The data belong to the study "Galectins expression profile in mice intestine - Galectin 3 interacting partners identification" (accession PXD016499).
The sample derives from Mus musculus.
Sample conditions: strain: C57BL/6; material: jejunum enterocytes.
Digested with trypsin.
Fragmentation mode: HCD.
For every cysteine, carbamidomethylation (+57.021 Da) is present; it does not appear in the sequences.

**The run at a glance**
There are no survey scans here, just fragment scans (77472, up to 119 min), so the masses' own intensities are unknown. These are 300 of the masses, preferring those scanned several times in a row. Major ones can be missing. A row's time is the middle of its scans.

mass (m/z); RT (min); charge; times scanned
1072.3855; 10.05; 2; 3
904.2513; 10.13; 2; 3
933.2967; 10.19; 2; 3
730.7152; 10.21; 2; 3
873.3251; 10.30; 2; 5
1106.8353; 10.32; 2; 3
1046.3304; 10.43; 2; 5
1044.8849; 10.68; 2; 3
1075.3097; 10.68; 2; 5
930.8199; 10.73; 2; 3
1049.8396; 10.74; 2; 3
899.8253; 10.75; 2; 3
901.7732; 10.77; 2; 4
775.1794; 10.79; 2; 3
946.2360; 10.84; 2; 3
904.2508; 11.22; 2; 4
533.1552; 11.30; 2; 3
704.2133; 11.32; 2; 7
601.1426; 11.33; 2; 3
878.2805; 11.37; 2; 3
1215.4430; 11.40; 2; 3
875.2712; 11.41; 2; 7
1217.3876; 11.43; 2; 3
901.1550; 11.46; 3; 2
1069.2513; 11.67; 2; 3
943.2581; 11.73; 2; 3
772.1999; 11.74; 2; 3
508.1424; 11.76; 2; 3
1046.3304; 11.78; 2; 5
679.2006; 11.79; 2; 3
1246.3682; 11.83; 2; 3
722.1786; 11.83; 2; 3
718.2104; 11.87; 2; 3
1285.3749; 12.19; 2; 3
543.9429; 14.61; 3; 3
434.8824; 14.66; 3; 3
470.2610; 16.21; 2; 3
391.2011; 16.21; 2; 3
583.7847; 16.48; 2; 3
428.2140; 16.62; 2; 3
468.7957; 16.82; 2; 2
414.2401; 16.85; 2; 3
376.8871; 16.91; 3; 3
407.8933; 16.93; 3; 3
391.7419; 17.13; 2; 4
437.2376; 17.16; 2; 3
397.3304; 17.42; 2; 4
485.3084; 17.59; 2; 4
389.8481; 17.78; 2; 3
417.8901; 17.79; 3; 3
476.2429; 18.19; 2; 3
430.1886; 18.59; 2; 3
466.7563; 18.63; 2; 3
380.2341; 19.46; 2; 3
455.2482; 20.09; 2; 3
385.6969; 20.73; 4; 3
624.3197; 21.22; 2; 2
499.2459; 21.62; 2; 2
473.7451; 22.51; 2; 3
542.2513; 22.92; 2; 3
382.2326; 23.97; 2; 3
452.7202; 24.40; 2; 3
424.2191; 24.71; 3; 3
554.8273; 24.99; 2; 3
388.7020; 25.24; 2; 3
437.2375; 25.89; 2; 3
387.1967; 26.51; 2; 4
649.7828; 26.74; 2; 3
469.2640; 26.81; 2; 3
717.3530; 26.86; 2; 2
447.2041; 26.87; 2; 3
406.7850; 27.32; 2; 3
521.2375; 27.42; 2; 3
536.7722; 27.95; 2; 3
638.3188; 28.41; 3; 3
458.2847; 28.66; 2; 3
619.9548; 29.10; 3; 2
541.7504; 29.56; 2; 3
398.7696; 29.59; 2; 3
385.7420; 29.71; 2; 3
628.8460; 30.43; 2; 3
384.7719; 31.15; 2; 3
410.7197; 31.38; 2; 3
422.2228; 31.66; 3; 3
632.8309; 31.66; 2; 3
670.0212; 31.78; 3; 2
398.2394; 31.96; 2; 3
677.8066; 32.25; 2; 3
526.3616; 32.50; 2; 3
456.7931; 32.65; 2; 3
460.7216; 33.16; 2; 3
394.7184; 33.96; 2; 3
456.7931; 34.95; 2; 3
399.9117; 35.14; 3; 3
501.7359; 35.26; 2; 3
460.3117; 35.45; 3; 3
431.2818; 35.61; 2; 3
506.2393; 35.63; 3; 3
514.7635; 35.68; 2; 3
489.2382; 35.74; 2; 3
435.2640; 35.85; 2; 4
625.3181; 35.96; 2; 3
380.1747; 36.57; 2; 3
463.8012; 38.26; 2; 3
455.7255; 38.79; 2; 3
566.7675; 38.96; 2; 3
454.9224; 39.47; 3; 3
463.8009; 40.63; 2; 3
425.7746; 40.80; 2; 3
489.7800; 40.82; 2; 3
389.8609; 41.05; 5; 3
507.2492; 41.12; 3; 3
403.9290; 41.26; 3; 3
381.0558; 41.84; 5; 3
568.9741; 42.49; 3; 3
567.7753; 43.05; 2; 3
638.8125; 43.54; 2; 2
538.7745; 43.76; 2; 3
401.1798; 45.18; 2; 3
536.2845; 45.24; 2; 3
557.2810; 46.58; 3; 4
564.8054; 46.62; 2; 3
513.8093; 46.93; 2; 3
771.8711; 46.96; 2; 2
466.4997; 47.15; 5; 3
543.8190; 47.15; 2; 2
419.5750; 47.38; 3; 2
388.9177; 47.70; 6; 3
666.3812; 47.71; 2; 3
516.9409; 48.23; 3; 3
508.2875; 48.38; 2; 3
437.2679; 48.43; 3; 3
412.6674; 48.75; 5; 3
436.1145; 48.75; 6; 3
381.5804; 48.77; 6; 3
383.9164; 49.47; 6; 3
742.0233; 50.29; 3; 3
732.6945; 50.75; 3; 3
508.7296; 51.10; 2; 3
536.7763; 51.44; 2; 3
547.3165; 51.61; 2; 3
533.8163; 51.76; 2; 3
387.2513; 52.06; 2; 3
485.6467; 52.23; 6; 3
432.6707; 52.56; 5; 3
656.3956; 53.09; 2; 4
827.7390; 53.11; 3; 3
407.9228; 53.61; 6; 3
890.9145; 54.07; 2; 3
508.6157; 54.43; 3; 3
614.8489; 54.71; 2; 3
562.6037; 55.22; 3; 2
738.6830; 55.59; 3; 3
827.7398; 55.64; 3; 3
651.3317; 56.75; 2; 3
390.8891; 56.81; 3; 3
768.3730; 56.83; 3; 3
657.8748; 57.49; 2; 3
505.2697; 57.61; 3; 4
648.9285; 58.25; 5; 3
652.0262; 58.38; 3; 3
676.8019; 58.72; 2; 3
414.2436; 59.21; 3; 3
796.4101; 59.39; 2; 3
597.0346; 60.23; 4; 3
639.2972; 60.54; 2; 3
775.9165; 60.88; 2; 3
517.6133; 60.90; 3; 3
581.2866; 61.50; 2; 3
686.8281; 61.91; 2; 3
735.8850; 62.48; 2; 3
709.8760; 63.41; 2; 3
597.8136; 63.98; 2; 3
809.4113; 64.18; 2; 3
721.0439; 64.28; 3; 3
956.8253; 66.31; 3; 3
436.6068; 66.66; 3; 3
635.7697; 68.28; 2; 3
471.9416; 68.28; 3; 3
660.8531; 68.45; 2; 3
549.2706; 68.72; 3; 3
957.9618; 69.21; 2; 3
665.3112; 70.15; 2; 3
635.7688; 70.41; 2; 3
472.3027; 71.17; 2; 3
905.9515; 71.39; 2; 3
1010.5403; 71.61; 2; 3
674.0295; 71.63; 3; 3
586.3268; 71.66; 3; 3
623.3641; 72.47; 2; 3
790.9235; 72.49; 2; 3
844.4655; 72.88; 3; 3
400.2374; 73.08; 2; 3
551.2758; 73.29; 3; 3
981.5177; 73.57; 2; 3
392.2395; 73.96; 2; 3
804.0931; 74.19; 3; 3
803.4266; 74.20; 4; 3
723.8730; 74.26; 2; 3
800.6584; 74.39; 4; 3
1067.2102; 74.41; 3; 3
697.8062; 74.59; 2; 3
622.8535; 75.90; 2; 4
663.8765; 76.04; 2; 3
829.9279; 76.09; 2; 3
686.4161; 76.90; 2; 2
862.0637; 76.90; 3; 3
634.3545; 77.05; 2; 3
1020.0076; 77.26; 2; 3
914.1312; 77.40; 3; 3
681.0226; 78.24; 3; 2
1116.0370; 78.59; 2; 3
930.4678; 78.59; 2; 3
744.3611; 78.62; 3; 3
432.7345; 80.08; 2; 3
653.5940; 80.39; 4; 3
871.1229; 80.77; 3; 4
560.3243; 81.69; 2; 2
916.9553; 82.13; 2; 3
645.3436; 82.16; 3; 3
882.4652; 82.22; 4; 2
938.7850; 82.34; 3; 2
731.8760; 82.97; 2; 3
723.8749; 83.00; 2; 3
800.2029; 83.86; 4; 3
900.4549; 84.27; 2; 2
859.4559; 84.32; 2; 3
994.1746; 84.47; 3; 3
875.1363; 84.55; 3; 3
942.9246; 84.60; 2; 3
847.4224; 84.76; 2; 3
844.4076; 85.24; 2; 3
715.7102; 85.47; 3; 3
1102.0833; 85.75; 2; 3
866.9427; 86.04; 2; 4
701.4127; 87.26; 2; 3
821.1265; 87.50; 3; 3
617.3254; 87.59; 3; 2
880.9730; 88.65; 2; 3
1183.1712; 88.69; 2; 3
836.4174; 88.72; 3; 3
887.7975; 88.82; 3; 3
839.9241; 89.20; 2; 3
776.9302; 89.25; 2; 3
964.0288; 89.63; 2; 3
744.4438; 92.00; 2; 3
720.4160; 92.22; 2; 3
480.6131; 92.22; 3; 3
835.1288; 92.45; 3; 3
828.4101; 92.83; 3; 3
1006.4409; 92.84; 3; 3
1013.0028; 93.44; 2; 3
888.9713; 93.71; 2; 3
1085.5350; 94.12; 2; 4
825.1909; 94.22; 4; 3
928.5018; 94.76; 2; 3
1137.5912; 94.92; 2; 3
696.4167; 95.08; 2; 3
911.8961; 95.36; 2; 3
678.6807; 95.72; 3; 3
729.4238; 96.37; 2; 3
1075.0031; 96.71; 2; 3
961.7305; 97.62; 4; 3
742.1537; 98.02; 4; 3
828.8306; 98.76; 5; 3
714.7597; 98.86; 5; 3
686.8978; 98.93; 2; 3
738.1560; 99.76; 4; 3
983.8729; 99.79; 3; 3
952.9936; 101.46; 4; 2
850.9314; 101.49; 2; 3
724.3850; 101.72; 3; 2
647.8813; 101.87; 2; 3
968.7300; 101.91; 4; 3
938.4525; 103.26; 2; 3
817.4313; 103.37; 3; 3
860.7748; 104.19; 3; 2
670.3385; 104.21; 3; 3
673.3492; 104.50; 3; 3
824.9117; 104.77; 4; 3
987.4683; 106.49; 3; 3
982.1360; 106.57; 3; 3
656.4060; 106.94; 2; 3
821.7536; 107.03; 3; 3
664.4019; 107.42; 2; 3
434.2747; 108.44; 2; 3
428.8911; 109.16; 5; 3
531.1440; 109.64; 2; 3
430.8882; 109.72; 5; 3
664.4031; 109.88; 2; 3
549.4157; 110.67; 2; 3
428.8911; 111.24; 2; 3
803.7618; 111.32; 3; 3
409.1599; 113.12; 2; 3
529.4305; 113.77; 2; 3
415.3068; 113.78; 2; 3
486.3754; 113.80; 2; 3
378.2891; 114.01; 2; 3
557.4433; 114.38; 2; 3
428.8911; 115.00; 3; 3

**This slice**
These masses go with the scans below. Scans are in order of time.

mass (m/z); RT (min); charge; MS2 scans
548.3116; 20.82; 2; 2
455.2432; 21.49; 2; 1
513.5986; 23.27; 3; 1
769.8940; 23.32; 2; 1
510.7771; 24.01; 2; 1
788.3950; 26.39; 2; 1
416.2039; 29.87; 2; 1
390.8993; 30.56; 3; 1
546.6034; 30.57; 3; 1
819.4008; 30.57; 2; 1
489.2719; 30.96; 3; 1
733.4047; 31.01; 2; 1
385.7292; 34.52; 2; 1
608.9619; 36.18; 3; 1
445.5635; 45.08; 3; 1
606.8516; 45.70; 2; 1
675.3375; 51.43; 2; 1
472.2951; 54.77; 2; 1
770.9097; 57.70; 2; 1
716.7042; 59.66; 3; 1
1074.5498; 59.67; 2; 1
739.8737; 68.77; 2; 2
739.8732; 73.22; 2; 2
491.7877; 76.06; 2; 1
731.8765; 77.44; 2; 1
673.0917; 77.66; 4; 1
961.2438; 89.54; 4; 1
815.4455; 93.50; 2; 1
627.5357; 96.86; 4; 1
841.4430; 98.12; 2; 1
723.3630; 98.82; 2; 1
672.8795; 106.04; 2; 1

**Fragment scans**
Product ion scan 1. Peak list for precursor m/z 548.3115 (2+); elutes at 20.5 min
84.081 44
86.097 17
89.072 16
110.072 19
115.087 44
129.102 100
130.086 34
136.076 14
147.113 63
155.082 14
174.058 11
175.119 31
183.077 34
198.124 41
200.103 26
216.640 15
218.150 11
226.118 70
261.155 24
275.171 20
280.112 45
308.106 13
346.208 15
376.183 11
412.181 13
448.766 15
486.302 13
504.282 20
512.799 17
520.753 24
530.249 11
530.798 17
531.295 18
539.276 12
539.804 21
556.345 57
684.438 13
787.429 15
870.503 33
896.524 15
Peptide call: unknown

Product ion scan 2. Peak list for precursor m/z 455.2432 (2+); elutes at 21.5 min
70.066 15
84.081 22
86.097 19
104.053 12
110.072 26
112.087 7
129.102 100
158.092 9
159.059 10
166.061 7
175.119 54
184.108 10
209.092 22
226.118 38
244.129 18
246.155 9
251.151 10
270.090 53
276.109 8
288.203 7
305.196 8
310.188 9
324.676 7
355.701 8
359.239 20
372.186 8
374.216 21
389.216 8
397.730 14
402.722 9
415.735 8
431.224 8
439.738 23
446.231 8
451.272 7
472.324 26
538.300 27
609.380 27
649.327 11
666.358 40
Peptide call: DKQSYLR (very high, 99%)
Peak identities: 84.081 Imm-K-NH3, 86.097 Imm-L/I, 112.087 Imm-R-NH3, 158.092 y1-NH3+, 175.119 y1+, 226.118 b2-H2O+, 244.129 b2+, 288.203 y2+, 324.676 y5-H2O++, 372.186 b3+, 389.216 y6-NH3++, 397.730 y6++, 538.300 y4+, 649.327 y5-NH3+, 666.358 y5+

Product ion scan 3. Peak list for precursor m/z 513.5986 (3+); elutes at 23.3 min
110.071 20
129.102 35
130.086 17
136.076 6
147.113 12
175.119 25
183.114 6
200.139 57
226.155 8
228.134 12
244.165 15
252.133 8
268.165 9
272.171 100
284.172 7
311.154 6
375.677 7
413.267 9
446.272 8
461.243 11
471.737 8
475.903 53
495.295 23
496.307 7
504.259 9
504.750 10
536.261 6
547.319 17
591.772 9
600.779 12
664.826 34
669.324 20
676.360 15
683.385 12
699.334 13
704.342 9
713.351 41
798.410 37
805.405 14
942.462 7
Peptide call: LPKEEHEETSAIR (very high, 99%)
Peak identities: 110.071 Imm-H, 175.119 y1+, 446.272 y4+, 471.737 y8++, 475.903 y12+++, 536.261 y9++, 547.319 y5+, 591.772 y10-H2O++, 600.779 y10++, 664.826 y11++, 676.360 y6+, 704.342 y12-H2O++, 713.351 y12++, 805.405 y7+, 942.462 y8+

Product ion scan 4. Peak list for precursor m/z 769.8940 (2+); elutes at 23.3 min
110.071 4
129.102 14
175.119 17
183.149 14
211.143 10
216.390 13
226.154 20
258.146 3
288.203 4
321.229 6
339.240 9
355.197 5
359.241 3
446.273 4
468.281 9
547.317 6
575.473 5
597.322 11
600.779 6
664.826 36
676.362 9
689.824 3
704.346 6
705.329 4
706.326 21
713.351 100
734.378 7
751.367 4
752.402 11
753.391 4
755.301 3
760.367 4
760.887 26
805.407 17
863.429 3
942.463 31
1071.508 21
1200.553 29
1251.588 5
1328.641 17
Same neutral mass as scan 3, at another charge and at about the same time. The peaks in common include that scan's y4+, y5+, y6+, y7+, y8+, y10++, y11++ and y12++.
Peptide call: LPKEEHEETSAIR (very high, 99%)
Peak identities: 110.071 Imm-H, 175.119 y1+, 183.149 a2+, 211.143 b2+, 226.154 int(PK), 258.146 int(KE), 288.203 y2+, 321.229 b3-H2O+, 339.240 b3+, 355.197 int(PKE), 359.241 y3+, 446.273 y4+, 468.281 b4+, 547.317 y5+, 597.322 b5+, 600.779 y10++, 664.826 y11++, 676.362 y6+, 704.346 y12-H2O++, 713.351 y12++, 734.378 b6+, 760.887 p-H2O++, 805.407 y7+, 863.429 b7+, 942.463 y8+, 1071.508 y9+, 1200.553 y10+, 1251.588 b11+, 1328.641 y11+

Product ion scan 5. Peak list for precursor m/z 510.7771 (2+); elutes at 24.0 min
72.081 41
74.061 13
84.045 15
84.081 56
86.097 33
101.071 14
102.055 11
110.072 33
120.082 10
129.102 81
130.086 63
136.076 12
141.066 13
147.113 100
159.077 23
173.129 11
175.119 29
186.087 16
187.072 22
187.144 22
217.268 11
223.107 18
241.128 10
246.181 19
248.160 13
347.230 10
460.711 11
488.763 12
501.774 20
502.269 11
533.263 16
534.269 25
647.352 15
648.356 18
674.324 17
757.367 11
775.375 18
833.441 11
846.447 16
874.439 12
Peptide call: TRTWETVK (high, 90%)
Peak identities: 72.081 Imm-V, 74.061 a1+, 84.045 Imm-E-H2O, 84.081 Imm-K-NH3, 102.055 Imm-E, 129.102 y1-H2O+, 130.086 y1-NH3+, 147.113 y1+, 241.128 b2-NH3+, 246.181 y2+, 347.230 y3+, 501.774 p-H2O++, 502.269 p-NH3++, 674.324 b5+, 757.367 b6-H2O+, 775.375 b6+, 846.447 a7+, 874.439 b7+

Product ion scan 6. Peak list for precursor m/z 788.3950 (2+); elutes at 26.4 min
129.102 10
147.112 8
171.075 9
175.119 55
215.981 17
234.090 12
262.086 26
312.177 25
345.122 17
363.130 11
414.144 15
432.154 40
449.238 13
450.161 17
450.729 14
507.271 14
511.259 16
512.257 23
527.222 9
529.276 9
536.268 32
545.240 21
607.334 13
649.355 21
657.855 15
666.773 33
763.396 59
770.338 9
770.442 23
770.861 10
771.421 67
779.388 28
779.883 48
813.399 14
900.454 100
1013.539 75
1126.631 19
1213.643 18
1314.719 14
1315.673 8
Peptide call: CTTSILHNLSHHR (very high, 99%)
Peak identities: 175.119 y1+, 234.090 a2+, 262.086 b2+, 312.177 y2+, 345.122 b3-H2O+, 363.130 b3+, 432.154 b4-H2O+, 449.238 y3+, 450.161 b4+, 450.729 y7++, 507.271 y8++, 512.257 b9-NH3++, 536.268 y4+, 545.240 b5-H2O+, 607.334 y10++, 649.355 y5+, 657.855 y11++, 763.396 y6+, 779.388 p-H2O++, 779.883 p-NH3++, 813.399 b7+, 900.454 y7+, 1013.539 y8+, 1126.631 y9+, 1213.643 y10+, 1314.719 y11+

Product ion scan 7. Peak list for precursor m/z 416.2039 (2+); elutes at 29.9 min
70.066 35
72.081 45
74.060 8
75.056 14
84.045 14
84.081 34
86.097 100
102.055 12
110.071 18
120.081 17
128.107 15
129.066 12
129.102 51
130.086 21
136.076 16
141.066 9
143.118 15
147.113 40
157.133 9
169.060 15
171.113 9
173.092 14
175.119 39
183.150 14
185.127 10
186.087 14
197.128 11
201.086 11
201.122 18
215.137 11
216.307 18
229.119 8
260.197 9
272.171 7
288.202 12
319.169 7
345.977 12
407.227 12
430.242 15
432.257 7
Peptide call: unassigned

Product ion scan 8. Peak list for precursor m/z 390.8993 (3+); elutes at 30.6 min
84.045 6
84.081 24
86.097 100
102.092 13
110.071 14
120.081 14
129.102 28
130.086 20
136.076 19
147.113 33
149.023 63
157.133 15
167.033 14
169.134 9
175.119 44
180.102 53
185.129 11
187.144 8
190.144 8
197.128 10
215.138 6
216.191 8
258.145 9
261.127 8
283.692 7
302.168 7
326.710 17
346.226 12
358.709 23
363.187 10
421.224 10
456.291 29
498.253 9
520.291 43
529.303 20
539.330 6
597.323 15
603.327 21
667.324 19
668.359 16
Peptide call: LNRPLTLSEK (high, 90%)
Peak identities: 84.045 Imm-E-H2O, 84.081 Imm-K-NH3, 86.097 Imm-L/I, 129.102 y1-H2O+, 130.086 y1-NH3+, 147.113 y1+, 258.145 y2-H2O+, 363.187 y3+, 520.291 y9-H2O++, 529.303 y9++

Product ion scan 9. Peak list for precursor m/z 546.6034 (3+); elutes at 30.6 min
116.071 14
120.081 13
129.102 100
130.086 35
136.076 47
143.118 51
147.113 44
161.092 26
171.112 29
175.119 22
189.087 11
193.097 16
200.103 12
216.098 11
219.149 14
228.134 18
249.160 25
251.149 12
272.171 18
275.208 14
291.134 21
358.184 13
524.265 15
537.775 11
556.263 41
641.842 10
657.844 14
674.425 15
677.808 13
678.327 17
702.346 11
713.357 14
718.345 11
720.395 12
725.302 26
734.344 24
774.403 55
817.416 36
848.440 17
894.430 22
Peptide call: AVINEPSYKENAM[Oxidation]R (high, 90%)
Peak identities: 136.076 Imm-Y, 143.118 a2+, 171.112 b2+, 175.119 y1+, 524.265 y9-CH4SO++, 556.263 y9++, 677.808 y11++, 702.346 y12-CH4SO++, 734.344 y12++

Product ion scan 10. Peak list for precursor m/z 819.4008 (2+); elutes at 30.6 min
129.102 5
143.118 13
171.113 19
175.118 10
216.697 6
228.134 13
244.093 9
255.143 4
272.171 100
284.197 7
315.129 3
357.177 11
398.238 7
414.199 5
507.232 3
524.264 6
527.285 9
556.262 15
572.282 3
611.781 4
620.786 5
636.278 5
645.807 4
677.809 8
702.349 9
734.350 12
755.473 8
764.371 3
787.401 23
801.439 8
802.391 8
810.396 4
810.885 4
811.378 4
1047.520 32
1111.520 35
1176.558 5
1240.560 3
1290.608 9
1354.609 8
Same neutral mass as scan 9, in a different charge state and at about the same time. The peaks in common include that scan's b2+, y1+, y9++, y11++ and y12++.
Peptide call: AVINEPSYKENAM[Oxidation]R (very high, 99%)
Peak identities: 143.118 a2+, 171.113 b2+, 175.118 y1+, 284.197 b3+, 315.129 int(ENA), 357.177 int(INE), 398.238 b4+, 507.232 y4+, 524.264 y9-CH4SO++, 527.285 b5+, 556.262 y9++, 572.282 y5-CH4SO+, 611.781 y10-H2O++, 620.786 y10++, 636.278 y5+, 645.807 y11-CH4SO++, 677.809 y11++, 702.349 y12-CH4SO++, 734.350 y12++, 764.371 y6+, 787.401 p-CH4SO++, 810.396 p-H2O++, 810.885 p-NH3++, 1047.520 y9-CH4SO+, 1111.520 y9+, 1176.558 y10-CH4SO+, 1240.560 y10+, 1290.608 y11-CH4SO+, 1354.609 y11+

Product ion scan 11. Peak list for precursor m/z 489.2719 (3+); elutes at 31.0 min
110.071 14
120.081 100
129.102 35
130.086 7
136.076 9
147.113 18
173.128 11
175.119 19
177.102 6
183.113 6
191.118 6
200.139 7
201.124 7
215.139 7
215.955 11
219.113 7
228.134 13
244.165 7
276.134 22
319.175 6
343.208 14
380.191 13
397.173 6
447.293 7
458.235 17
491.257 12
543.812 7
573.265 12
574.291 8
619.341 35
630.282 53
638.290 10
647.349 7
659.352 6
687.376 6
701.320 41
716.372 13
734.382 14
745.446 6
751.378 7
Peptide call: IEHPGLSIGDTAKK (high, 90%)
Peak identities: 110.071 Imm-H, 129.102 y1-H2O+, 130.086 y1-NH3+, 147.113 y1+, 215.139 a2+, 380.191 b3+, 447.293 y4+, 543.812 y11++, 619.341 y6+, 647.349 b6+, 716.372 b7-H2O+, 734.382 b7+

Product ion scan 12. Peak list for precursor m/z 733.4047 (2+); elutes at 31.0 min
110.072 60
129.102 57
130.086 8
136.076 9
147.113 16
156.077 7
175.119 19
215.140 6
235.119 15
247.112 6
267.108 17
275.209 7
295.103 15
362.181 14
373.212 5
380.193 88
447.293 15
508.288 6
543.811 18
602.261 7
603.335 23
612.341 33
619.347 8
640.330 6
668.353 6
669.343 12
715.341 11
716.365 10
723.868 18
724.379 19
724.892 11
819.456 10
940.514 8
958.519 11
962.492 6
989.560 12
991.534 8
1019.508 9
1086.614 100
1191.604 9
The same neutral mass as scan 11, at another charge and at about the same time. Shared peaks include scan 11's b3+, y1+, y4+, y6+ and y11++.
Peptide call: IEHPGLSIGDTAKK (very high, 99%)
Peak identities: 110.072 Imm-H, 129.102 y1-H2O+, 130.086 y1-NH3+, 147.113 y1+, 215.140 a2+, 235.119 int(HP), 267.108 int(EH), 275.209 y2+, 362.181 b3-H2O+, 380.193 b3+, 447.293 y4+, 543.811 y11++, 603.335 y12-H2O++, 612.341 y12++, 619.347 y6+, 668.353 y13-NH3++, 716.365 b7-H2O+, 724.892 p-NH3++, 819.456 y8+, 989.560 y10+, 1019.508 b10+, 1086.614 y11+, 1191.604 b12+

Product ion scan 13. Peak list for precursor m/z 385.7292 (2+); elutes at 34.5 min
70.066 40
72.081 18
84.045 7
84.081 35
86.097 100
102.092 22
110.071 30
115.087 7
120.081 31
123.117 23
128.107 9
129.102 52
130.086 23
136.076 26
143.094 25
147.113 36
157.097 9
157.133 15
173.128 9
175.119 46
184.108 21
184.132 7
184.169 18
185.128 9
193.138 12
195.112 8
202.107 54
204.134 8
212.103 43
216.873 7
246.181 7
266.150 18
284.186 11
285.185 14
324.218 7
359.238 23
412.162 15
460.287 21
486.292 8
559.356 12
Peptide call: [Delta:H(2)C(2)]-ANVTAIR (high, 85%)
Peak identities: 70.066 a1+, 72.081 Imm-V, 86.097 Imm-L/I, 175.119 y1+, 184.108 a2+, 212.103 b2+, 359.238 y3+, 460.287 y4+, 559.356 y5+

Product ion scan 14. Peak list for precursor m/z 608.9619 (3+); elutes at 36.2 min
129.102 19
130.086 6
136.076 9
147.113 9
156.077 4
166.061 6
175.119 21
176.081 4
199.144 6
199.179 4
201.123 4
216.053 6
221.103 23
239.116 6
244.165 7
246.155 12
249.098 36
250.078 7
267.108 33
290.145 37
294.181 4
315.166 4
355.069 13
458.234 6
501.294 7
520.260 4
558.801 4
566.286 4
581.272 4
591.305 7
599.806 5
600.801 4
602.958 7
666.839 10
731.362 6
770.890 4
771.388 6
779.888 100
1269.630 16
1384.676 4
Peptide call: EHPESEDRTLIIDDR (very high, 99%)
Peak identities: 175.119 y1+, 239.116 a2+, 249.098 b2-H2O+, 267.108 b2+, 290.145 y2+, 501.294 y8++, 520.260 y13+++, 558.801 y9++, 602.958 p-H2O+++, 666.839 y11++, 731.362 y12++, 770.890 y13-H2O++, 771.388 y13-H2O++ isotope, 779.888 y13++

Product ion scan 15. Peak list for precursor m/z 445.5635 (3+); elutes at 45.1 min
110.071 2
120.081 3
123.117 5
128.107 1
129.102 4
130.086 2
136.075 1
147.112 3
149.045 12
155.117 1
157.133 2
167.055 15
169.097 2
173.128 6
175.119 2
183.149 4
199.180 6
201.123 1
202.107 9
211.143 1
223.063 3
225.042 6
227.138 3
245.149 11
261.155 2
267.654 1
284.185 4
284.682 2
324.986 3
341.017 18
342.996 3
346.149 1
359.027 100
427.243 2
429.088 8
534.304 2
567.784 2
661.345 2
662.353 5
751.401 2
Peptide call: TVM[Oxidation]VHGFTLGEK (high, 90%)
Peak identities: 110.071 Imm-H, 120.081 Imm-F, 129.102 y1-H2O+, 130.086 y1-NH3+, 147.112 y1+, 173.128 a2+, 201.123 b2+, 567.784 y10++, 751.401 y7+

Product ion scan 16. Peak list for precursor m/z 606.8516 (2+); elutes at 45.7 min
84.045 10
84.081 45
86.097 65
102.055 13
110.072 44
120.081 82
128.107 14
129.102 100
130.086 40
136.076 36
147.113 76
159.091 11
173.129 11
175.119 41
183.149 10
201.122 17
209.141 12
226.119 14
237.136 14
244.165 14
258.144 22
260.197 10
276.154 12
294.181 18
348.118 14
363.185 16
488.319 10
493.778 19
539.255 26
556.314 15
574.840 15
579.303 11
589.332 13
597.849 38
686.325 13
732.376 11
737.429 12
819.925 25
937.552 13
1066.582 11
Peptide call: unknown

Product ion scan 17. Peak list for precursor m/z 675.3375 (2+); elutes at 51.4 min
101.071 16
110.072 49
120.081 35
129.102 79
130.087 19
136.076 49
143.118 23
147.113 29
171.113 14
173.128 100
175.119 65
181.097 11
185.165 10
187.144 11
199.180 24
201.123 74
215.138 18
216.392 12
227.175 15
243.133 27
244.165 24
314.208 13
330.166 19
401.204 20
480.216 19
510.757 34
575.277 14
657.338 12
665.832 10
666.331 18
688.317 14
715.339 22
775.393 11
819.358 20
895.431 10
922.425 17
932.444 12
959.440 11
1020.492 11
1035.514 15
Peptide call: SIEALMEMNRR (high, 90%)
Peak identities: 173.128 a2+, 175.119 y1+, 201.123 b2+, 330.166 b3+, 401.204 b4+, 510.757 y8++, 575.277 y9++, 666.331 p-H2O++, 688.317 y5-NH3+, 819.358 y6-NH3+, 932.444 y7-NH3+

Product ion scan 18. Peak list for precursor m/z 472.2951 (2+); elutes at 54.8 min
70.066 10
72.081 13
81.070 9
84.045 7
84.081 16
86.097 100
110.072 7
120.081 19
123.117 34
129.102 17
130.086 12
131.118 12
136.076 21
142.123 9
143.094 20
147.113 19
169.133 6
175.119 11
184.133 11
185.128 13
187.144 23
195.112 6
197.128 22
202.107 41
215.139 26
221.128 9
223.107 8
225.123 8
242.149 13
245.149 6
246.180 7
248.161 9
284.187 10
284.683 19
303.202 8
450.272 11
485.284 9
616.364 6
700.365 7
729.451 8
Peptide call: LTLLQEVK (very high, 99%)
Peak identities: 72.081 Imm-V, 84.045 Imm-E-H2O, 84.081 Imm-K-NH3, 86.097 Imm-L/I, 129.102 y1-H2O+, 130.086 y1-NH3+, 147.113 y1+, 187.144 a2+, 197.128 b2-H2O+, 215.139 b2+, 246.180 y2+, 616.364 y5+, 729.451 y6+

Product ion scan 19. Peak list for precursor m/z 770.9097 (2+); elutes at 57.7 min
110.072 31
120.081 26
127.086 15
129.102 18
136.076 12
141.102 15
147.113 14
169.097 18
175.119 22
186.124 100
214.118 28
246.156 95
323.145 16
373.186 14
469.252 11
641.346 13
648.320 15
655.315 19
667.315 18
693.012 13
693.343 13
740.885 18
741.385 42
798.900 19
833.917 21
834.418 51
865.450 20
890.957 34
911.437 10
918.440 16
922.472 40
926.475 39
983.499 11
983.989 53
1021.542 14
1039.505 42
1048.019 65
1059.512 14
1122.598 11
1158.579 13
Peptide call: no reliable match

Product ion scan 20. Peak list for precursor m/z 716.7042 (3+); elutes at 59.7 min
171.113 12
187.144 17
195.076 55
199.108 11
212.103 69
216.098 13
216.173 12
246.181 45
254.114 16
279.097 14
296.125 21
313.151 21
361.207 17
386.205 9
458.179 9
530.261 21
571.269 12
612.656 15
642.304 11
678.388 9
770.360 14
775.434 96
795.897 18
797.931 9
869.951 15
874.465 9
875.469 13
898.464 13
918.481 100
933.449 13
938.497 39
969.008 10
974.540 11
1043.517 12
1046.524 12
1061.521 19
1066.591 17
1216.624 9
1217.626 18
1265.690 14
Peptide call: NPTPGSSELAQKYPGFIDVK (very high, 99%)
Peak identities: 171.113 int(PT-CO), 195.076 b2-NH3+, 199.108 int(PT), 212.103 b2+, 246.181 y2+, 296.125 b3-NH3+, 313.151 b3+, 361.207 y3+, 530.261 int(PGFID), 571.269 int(PGSSEL), 612.656 y17+++, 678.388 y6+, 775.434 y7+, 797.931 y14++, 869.951 y16++, 918.481 y17++, 938.497 y8+, 969.008 y18++, 1066.591 y9+, 1265.690 y11+

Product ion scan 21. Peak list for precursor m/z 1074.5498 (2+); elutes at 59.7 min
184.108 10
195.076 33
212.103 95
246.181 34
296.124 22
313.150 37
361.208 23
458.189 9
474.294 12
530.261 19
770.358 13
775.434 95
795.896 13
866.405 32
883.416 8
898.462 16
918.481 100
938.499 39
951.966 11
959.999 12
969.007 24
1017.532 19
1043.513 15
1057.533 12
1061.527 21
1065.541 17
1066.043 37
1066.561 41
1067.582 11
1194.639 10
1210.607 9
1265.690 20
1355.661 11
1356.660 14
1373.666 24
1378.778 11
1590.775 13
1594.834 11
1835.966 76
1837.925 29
Same neutral mass as scan 20, in a different charge state and at about the same time. The peaks in common include that scan's b3+, y2+, y3+, y7+, y8+, y11+, y17++ and y18++.
Peptide call: NPTPGSSELAQKYPGFIDVK (very high, 99%)
Peak identities: 184.108 a2+, 195.076 b2-NH3+, 212.103 b2+, 246.181 y2+, 296.124 b3-NH3+, 313.150 b3+, 361.208 y3+, 458.189 int(PGSSE), 474.294 y4+, 530.261 int(PGFID), 775.434 y7+, 883.416 b9+, 918.481 y17++, 938.499 y8+, 951.966 b18++, 959.999 y18-H2O++, 969.007 y18++, 1017.532 y19++, 1065.541 p-H2O++, 1066.043 p-NH3++, 1210.607 b12+, 1265.690 y11+, 1355.661 b13-H2O+, 1356.660 b13-H2O+ isotope, 1373.666 b13+, 1378.778 y12+, 1594.834 y14+, 1835.966 y17+

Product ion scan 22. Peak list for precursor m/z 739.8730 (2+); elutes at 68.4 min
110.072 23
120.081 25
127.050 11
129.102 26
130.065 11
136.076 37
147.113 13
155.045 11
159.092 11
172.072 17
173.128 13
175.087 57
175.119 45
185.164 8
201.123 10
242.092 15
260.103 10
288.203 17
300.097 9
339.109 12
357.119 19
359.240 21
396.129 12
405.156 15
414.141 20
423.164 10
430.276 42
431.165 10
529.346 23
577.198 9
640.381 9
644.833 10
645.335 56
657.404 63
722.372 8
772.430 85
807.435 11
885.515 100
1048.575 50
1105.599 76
Peptide call: GNW[Oxidation]GYLDQVAALR (high, 90%)
Peak identities: 136.076 Imm-Y, 155.045 b2-NH3+, 159.092 Imm-W, 172.072 b2+, 175.119 y1+, 260.103 int(W[Oxidation]G), 288.203 y2+, 357.119 b3-NH3+, 359.240 y3+, 414.141 b4-NH3+, 423.164 int(W[Oxidation]GY), 430.276 y4+, 431.165 b4+, 529.346 y5+, 577.198 b5-NH3+, 640.381 y6-NH3+, 645.335 y11-H2O++, 657.404 y6+, 772.430 y7+, 885.515 y8+, 1048.575 y9+, 1105.599 y10+

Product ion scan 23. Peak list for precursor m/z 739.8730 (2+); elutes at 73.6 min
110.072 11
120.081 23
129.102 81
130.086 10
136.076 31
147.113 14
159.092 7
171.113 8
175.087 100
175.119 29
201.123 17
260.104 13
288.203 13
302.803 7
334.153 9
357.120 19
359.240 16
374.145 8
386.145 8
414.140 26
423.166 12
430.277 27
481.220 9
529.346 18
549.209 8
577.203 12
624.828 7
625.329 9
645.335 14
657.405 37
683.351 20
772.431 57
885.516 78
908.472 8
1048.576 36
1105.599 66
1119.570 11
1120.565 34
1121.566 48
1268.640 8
Same precursor as scan 22, but 5 min later. Recurring here: scan 22's y3+, y4+, y5+, y6+, y7+, y8+, y9+ and y10+.
Peptide call: GNW[Oxidation]GYLDQVAALR (moderate, 70%)
Peak identities: 136.076 Imm-Y, 159.092 Imm-W, 171.113 int(VA), 175.119 y1+, 260.104 int(W[Oxidation]G), 288.203 y2+, 357.120 b3-NH3+, 359.240 y3+, 374.145 b3+, 414.140 b4-NH3+, 423.166 int(W[Oxidation]GY), 430.277 y4+, 529.346 y5+, 577.203 b5-NH3+, 645.335 y11-H2O++, 657.405 y6+, 772.431 y7+, 885.516 y8+, 1048.576 y9+, 1105.599 y10+

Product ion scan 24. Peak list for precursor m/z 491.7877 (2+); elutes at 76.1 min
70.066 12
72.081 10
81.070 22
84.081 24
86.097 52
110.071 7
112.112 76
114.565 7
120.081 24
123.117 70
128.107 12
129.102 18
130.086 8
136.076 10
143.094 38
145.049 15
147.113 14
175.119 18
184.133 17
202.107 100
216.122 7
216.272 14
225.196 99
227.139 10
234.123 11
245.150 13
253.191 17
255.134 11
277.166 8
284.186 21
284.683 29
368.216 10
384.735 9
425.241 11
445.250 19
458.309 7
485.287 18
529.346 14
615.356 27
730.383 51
Peptide call: [Delta:H(2)C(2)]-LLDGLAQAR (moderate, 80%)
Peak identities: 86.097 Imm-L/I, 112.112 a1+, 175.119 y1+, 225.196 a2+, 253.191 b2+, 368.216 b3+, 425.241 b4+, 445.250 y4+, 615.356 y6+, 730.383 y7+

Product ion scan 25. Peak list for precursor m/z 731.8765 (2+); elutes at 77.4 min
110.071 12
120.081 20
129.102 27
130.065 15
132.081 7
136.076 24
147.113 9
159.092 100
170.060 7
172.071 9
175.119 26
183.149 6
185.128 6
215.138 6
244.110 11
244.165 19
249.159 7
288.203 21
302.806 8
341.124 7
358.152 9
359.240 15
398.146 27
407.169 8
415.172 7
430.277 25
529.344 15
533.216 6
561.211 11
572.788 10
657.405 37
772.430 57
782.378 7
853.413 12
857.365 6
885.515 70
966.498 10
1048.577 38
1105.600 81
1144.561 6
Relative to scan 22, the neutral mass is about 15.99 Da lighter. Shared peaks include that scan's y3+, y4+, y5+, y6+, y7+, y8+, y9+ and y10+. Moved by the same mass: that scan's b4+ to 415.172.
Peptide call: GNWGYLDQVAALR (very high, 99%)
Peak identities: 136.076 Imm-Y, 159.092 Imm-W, 172.071 b2+, 175.119 y1+, 185.128 int(AL), 244.110 int(WG), 288.203 y2+, 341.124 b3-NH3+, 358.152 b3+, 359.240 y3+, 398.146 b4-NH3+, 407.169 int(WGY), 415.172 b4+, 430.277 y4+, 529.344 y5+, 561.211 b5-NH3+, 657.405 y6+, 772.430 y7+, 885.515 y8+, 1048.577 y9+, 1105.600 y10+

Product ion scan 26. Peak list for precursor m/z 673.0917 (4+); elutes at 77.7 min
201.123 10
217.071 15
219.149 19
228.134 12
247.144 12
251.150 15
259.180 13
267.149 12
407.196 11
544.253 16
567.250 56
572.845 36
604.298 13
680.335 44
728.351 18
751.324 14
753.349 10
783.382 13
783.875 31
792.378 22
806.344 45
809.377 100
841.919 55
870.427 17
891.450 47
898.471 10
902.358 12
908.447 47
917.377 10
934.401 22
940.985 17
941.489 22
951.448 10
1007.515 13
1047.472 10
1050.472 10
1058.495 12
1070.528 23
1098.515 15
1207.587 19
Peptide call: HLNSDLEVVVQTFHGDLLQHMEK (very high, 99%)
Peak identities: 228.134 int(LN), 251.150 b2+, 407.196 y3+, 544.253 y4+, 567.250 b5+, 604.298 y10++, 680.335 b6+, 728.351 y12++, 783.382 y13-H2O++, 783.875 y13-NH3++, 792.378 y13++, 809.377 b7+, 841.919 y14++, 891.450 y15++, 898.471 y7+, 908.447 b8+, 940.985 y16++, 941.489 y16++ isotope, 1007.515 b9+, 1070.528 y9+, 1207.587 y10+

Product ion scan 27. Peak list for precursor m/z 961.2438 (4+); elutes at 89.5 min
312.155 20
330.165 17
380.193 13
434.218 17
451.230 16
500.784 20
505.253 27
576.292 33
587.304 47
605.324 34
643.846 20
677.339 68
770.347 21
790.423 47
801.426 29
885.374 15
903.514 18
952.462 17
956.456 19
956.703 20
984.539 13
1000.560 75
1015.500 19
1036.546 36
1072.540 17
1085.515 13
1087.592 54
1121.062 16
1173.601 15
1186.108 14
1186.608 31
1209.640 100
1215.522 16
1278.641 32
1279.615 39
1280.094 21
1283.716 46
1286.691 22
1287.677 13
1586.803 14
Peptide call: IEHALGGSSALHIPAFPGGGCLIDYVPQVCHLLTNK (high, 90%)
Peak identities: 380.193 b3+, 451.230 b4+, 587.304 b12++, 605.324 y10++, 643.846 b13++, 677.339 b21+++, 801.426 b16++, 984.539 y8+, 1015.500 b21++, 1036.546 b11+, 1072.540 y19++, 1121.062 y20++, 1173.601 b12+, 1186.108 b24++, 1186.608 b24++ isotope, 1209.640 y10+, 1278.641 y23++, 1286.691 b13+, 1586.803 y13+

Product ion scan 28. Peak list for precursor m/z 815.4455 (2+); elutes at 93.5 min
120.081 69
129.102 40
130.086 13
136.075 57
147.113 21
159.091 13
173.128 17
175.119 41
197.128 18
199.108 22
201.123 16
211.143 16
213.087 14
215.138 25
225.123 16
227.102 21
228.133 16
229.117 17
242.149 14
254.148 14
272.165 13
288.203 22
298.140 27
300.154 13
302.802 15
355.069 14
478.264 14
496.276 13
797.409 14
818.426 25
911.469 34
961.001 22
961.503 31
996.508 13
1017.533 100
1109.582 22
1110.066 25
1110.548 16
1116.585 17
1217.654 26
Peptide call: EIGLTVPFLEQDLR (high, 90%)
Peak identities: 120.081 Imm-F, 175.119 y1+, 215.138 a2+, 225.123 b2-H2O+, 272.165 a3+, 288.203 y2+, 300.154 b3+, 496.276 b5-H2O+, 1017.533 y8+, 1116.585 y9+, 1217.654 y10+

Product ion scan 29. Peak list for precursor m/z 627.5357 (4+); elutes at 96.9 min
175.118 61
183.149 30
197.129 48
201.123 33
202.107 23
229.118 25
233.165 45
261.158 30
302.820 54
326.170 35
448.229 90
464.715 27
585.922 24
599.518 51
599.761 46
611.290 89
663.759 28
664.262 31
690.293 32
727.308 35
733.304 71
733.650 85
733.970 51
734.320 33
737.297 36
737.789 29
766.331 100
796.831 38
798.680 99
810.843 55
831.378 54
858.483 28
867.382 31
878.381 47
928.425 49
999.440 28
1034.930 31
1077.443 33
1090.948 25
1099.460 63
Peptide call: IPVEADFLYAYSTAPGYYSWR with a calcium ion in place of two protons (+37.947 Da) (unlocalised) (low, 40%)
Peak identities: 175.118 y1+, 183.149 a2+, 326.170 int(PVE), 448.229 y3+, 464.715 y7++, 611.290 y4+, 831.378 y6+, 928.425 y7+, 1034.930 y17++, 1090.948 y18-NH3++, 1099.460 y18++

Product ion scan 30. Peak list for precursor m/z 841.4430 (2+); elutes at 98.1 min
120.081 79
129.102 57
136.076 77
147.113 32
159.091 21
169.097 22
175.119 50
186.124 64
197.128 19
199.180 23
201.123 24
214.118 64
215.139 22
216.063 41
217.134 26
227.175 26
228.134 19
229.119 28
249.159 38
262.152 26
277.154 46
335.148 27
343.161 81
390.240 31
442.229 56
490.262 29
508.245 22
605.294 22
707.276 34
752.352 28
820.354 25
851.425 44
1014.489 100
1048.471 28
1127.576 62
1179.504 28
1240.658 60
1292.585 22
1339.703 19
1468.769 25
Peptide call: NVEVLIYVFDVESR (very high, 99%)
Peak identities: 120.081 Imm-F, 136.076 Imm-Y, 175.119 y1+, 186.124 a2+, 199.180 int(LI-CO), 201.123 int(VE-CO), 214.118 b2+, 227.175 int(LI), 229.119 int(VE), 249.159 int(IY-CO), 262.152 y2+, 277.154 int(IY), 343.161 b3+, 390.240 int(LIY), 442.229 b4+, 490.262 y4+, 605.294 y5+, 752.352 y6+, 851.425 y7+, 1014.489 y8+, 1127.576 y9+, 1240.658 y10+, 1468.769 y12+

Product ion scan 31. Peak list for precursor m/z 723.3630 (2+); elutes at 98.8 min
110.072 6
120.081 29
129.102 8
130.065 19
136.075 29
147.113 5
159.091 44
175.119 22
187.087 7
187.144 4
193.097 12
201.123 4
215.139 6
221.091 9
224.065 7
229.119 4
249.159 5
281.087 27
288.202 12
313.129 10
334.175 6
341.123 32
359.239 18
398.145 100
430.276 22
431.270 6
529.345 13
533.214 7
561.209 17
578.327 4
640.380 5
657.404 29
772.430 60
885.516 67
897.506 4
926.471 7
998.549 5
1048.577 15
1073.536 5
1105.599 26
Relative to scan 25, the neutral mass is about 17.03 Da lighter. The peaks in common include scan 25's y3+, y4+, y5+, y6+, y7+, y8+, y9+ and y10+. Shifted by that mass: that scan's b3+ to 341.123, b4+ to 398.145.
Peptide call: GN[Ammonia-loss]WGYLDQVAALR (moderate, 70%)
Peak identities: 136.075 Imm-Y, 159.091 Imm-W, 175.119 y1+, 193.097 int(GY-CO), 201.123 int(LD-CO), 221.091 int(GY), 229.119 int(LD), 288.202 y2+, 313.129 a3+, 334.175 int(GYL), 341.123 b3+, 359.239 y3+, 398.145 b4+, 430.276 y4+, 529.345 y5+, 533.214 a5+, 561.209 b5+, 640.380 y6-NH3+, 657.404 y6+, 772.430 y7+, 885.516 y8+, 1048.577 y9+, 1105.599 y10+

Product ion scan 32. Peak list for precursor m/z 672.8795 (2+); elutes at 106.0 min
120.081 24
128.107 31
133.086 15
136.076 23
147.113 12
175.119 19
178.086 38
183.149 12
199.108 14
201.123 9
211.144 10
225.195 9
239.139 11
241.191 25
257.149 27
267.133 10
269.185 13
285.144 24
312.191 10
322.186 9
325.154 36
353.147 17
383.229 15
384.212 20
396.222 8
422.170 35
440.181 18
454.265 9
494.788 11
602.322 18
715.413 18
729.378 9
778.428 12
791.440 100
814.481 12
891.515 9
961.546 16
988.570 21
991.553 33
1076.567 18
Peptide call: [Acetyl]-LLDFVLGQEIR (moderate, 80%)
Peak identities: 120.081 Imm-F, 128.107 a1+, 175.119 y1+, 241.191 a2+, 269.185 b2+, 384.212 b3+, 602.322 y5+, 715.413 y6+, 814.481 y7+, 961.546 y8+, 1076.567 y9+

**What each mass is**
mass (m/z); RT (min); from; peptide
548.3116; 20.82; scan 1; unassigned
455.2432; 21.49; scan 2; DKQSYLR
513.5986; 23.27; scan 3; LPKEEHEETSAIR
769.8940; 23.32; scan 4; LPKEEHEETSAIR
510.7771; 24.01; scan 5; TRTWETVK
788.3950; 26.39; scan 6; CTTSILHNLSHHR
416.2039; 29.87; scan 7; unassigned
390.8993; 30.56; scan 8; LNRPLTLSEK
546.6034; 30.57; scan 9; AVINEPSYKENAM[Oxidation]R
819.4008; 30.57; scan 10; AVINEPSYKENAM[Oxidation]R
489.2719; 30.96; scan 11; IEHPGLSIGDTAKK
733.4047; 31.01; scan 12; IEHPGLSIGDTAKK
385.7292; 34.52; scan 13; [Delta:H(2)C(2)]-ANVTAIR
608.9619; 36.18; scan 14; EHPESEDRTLIIDDR
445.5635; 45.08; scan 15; TVM[Oxidation]VHGFTLGEK
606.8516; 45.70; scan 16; unassigned
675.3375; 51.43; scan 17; SIEALMEMNRR
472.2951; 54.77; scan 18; LTLLQEVK
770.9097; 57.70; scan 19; unassigned
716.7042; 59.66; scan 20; NPTPGSSELAQKYPGFIDVK
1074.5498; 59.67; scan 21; NPTPGSSELAQKYPGFIDVK
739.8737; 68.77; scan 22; GNW[Oxidation]GYLDQVAALR
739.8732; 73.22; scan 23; GNW[Oxidation]GYLDQVAALR (uncertain)
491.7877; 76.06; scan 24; [Delta:H(2)C(2)]-LLDGLAQAR (uncertain)
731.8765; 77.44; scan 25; GNWGYLDQVAALR
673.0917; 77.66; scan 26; HLNSDLEVVVQTFHGDLLQHMEK
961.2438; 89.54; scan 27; IEHALGGSSALHIPAFPGGGCLIDYVPQVCHLLTNK
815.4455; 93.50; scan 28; EIGLTVPFLEQDLR
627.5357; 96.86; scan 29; IPVEADFLYAYSTAPGYYSWR with a calcium ion in place of two protons (+37.947 Da) (unlocalised) (only a guess)
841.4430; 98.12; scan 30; NVEVLIYVFDVESR
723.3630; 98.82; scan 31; GN[Ammonia-loss]WGYLDQVAALR (uncertain)
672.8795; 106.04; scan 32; [Acetyl]-LLDFVLGQEIR (uncertain)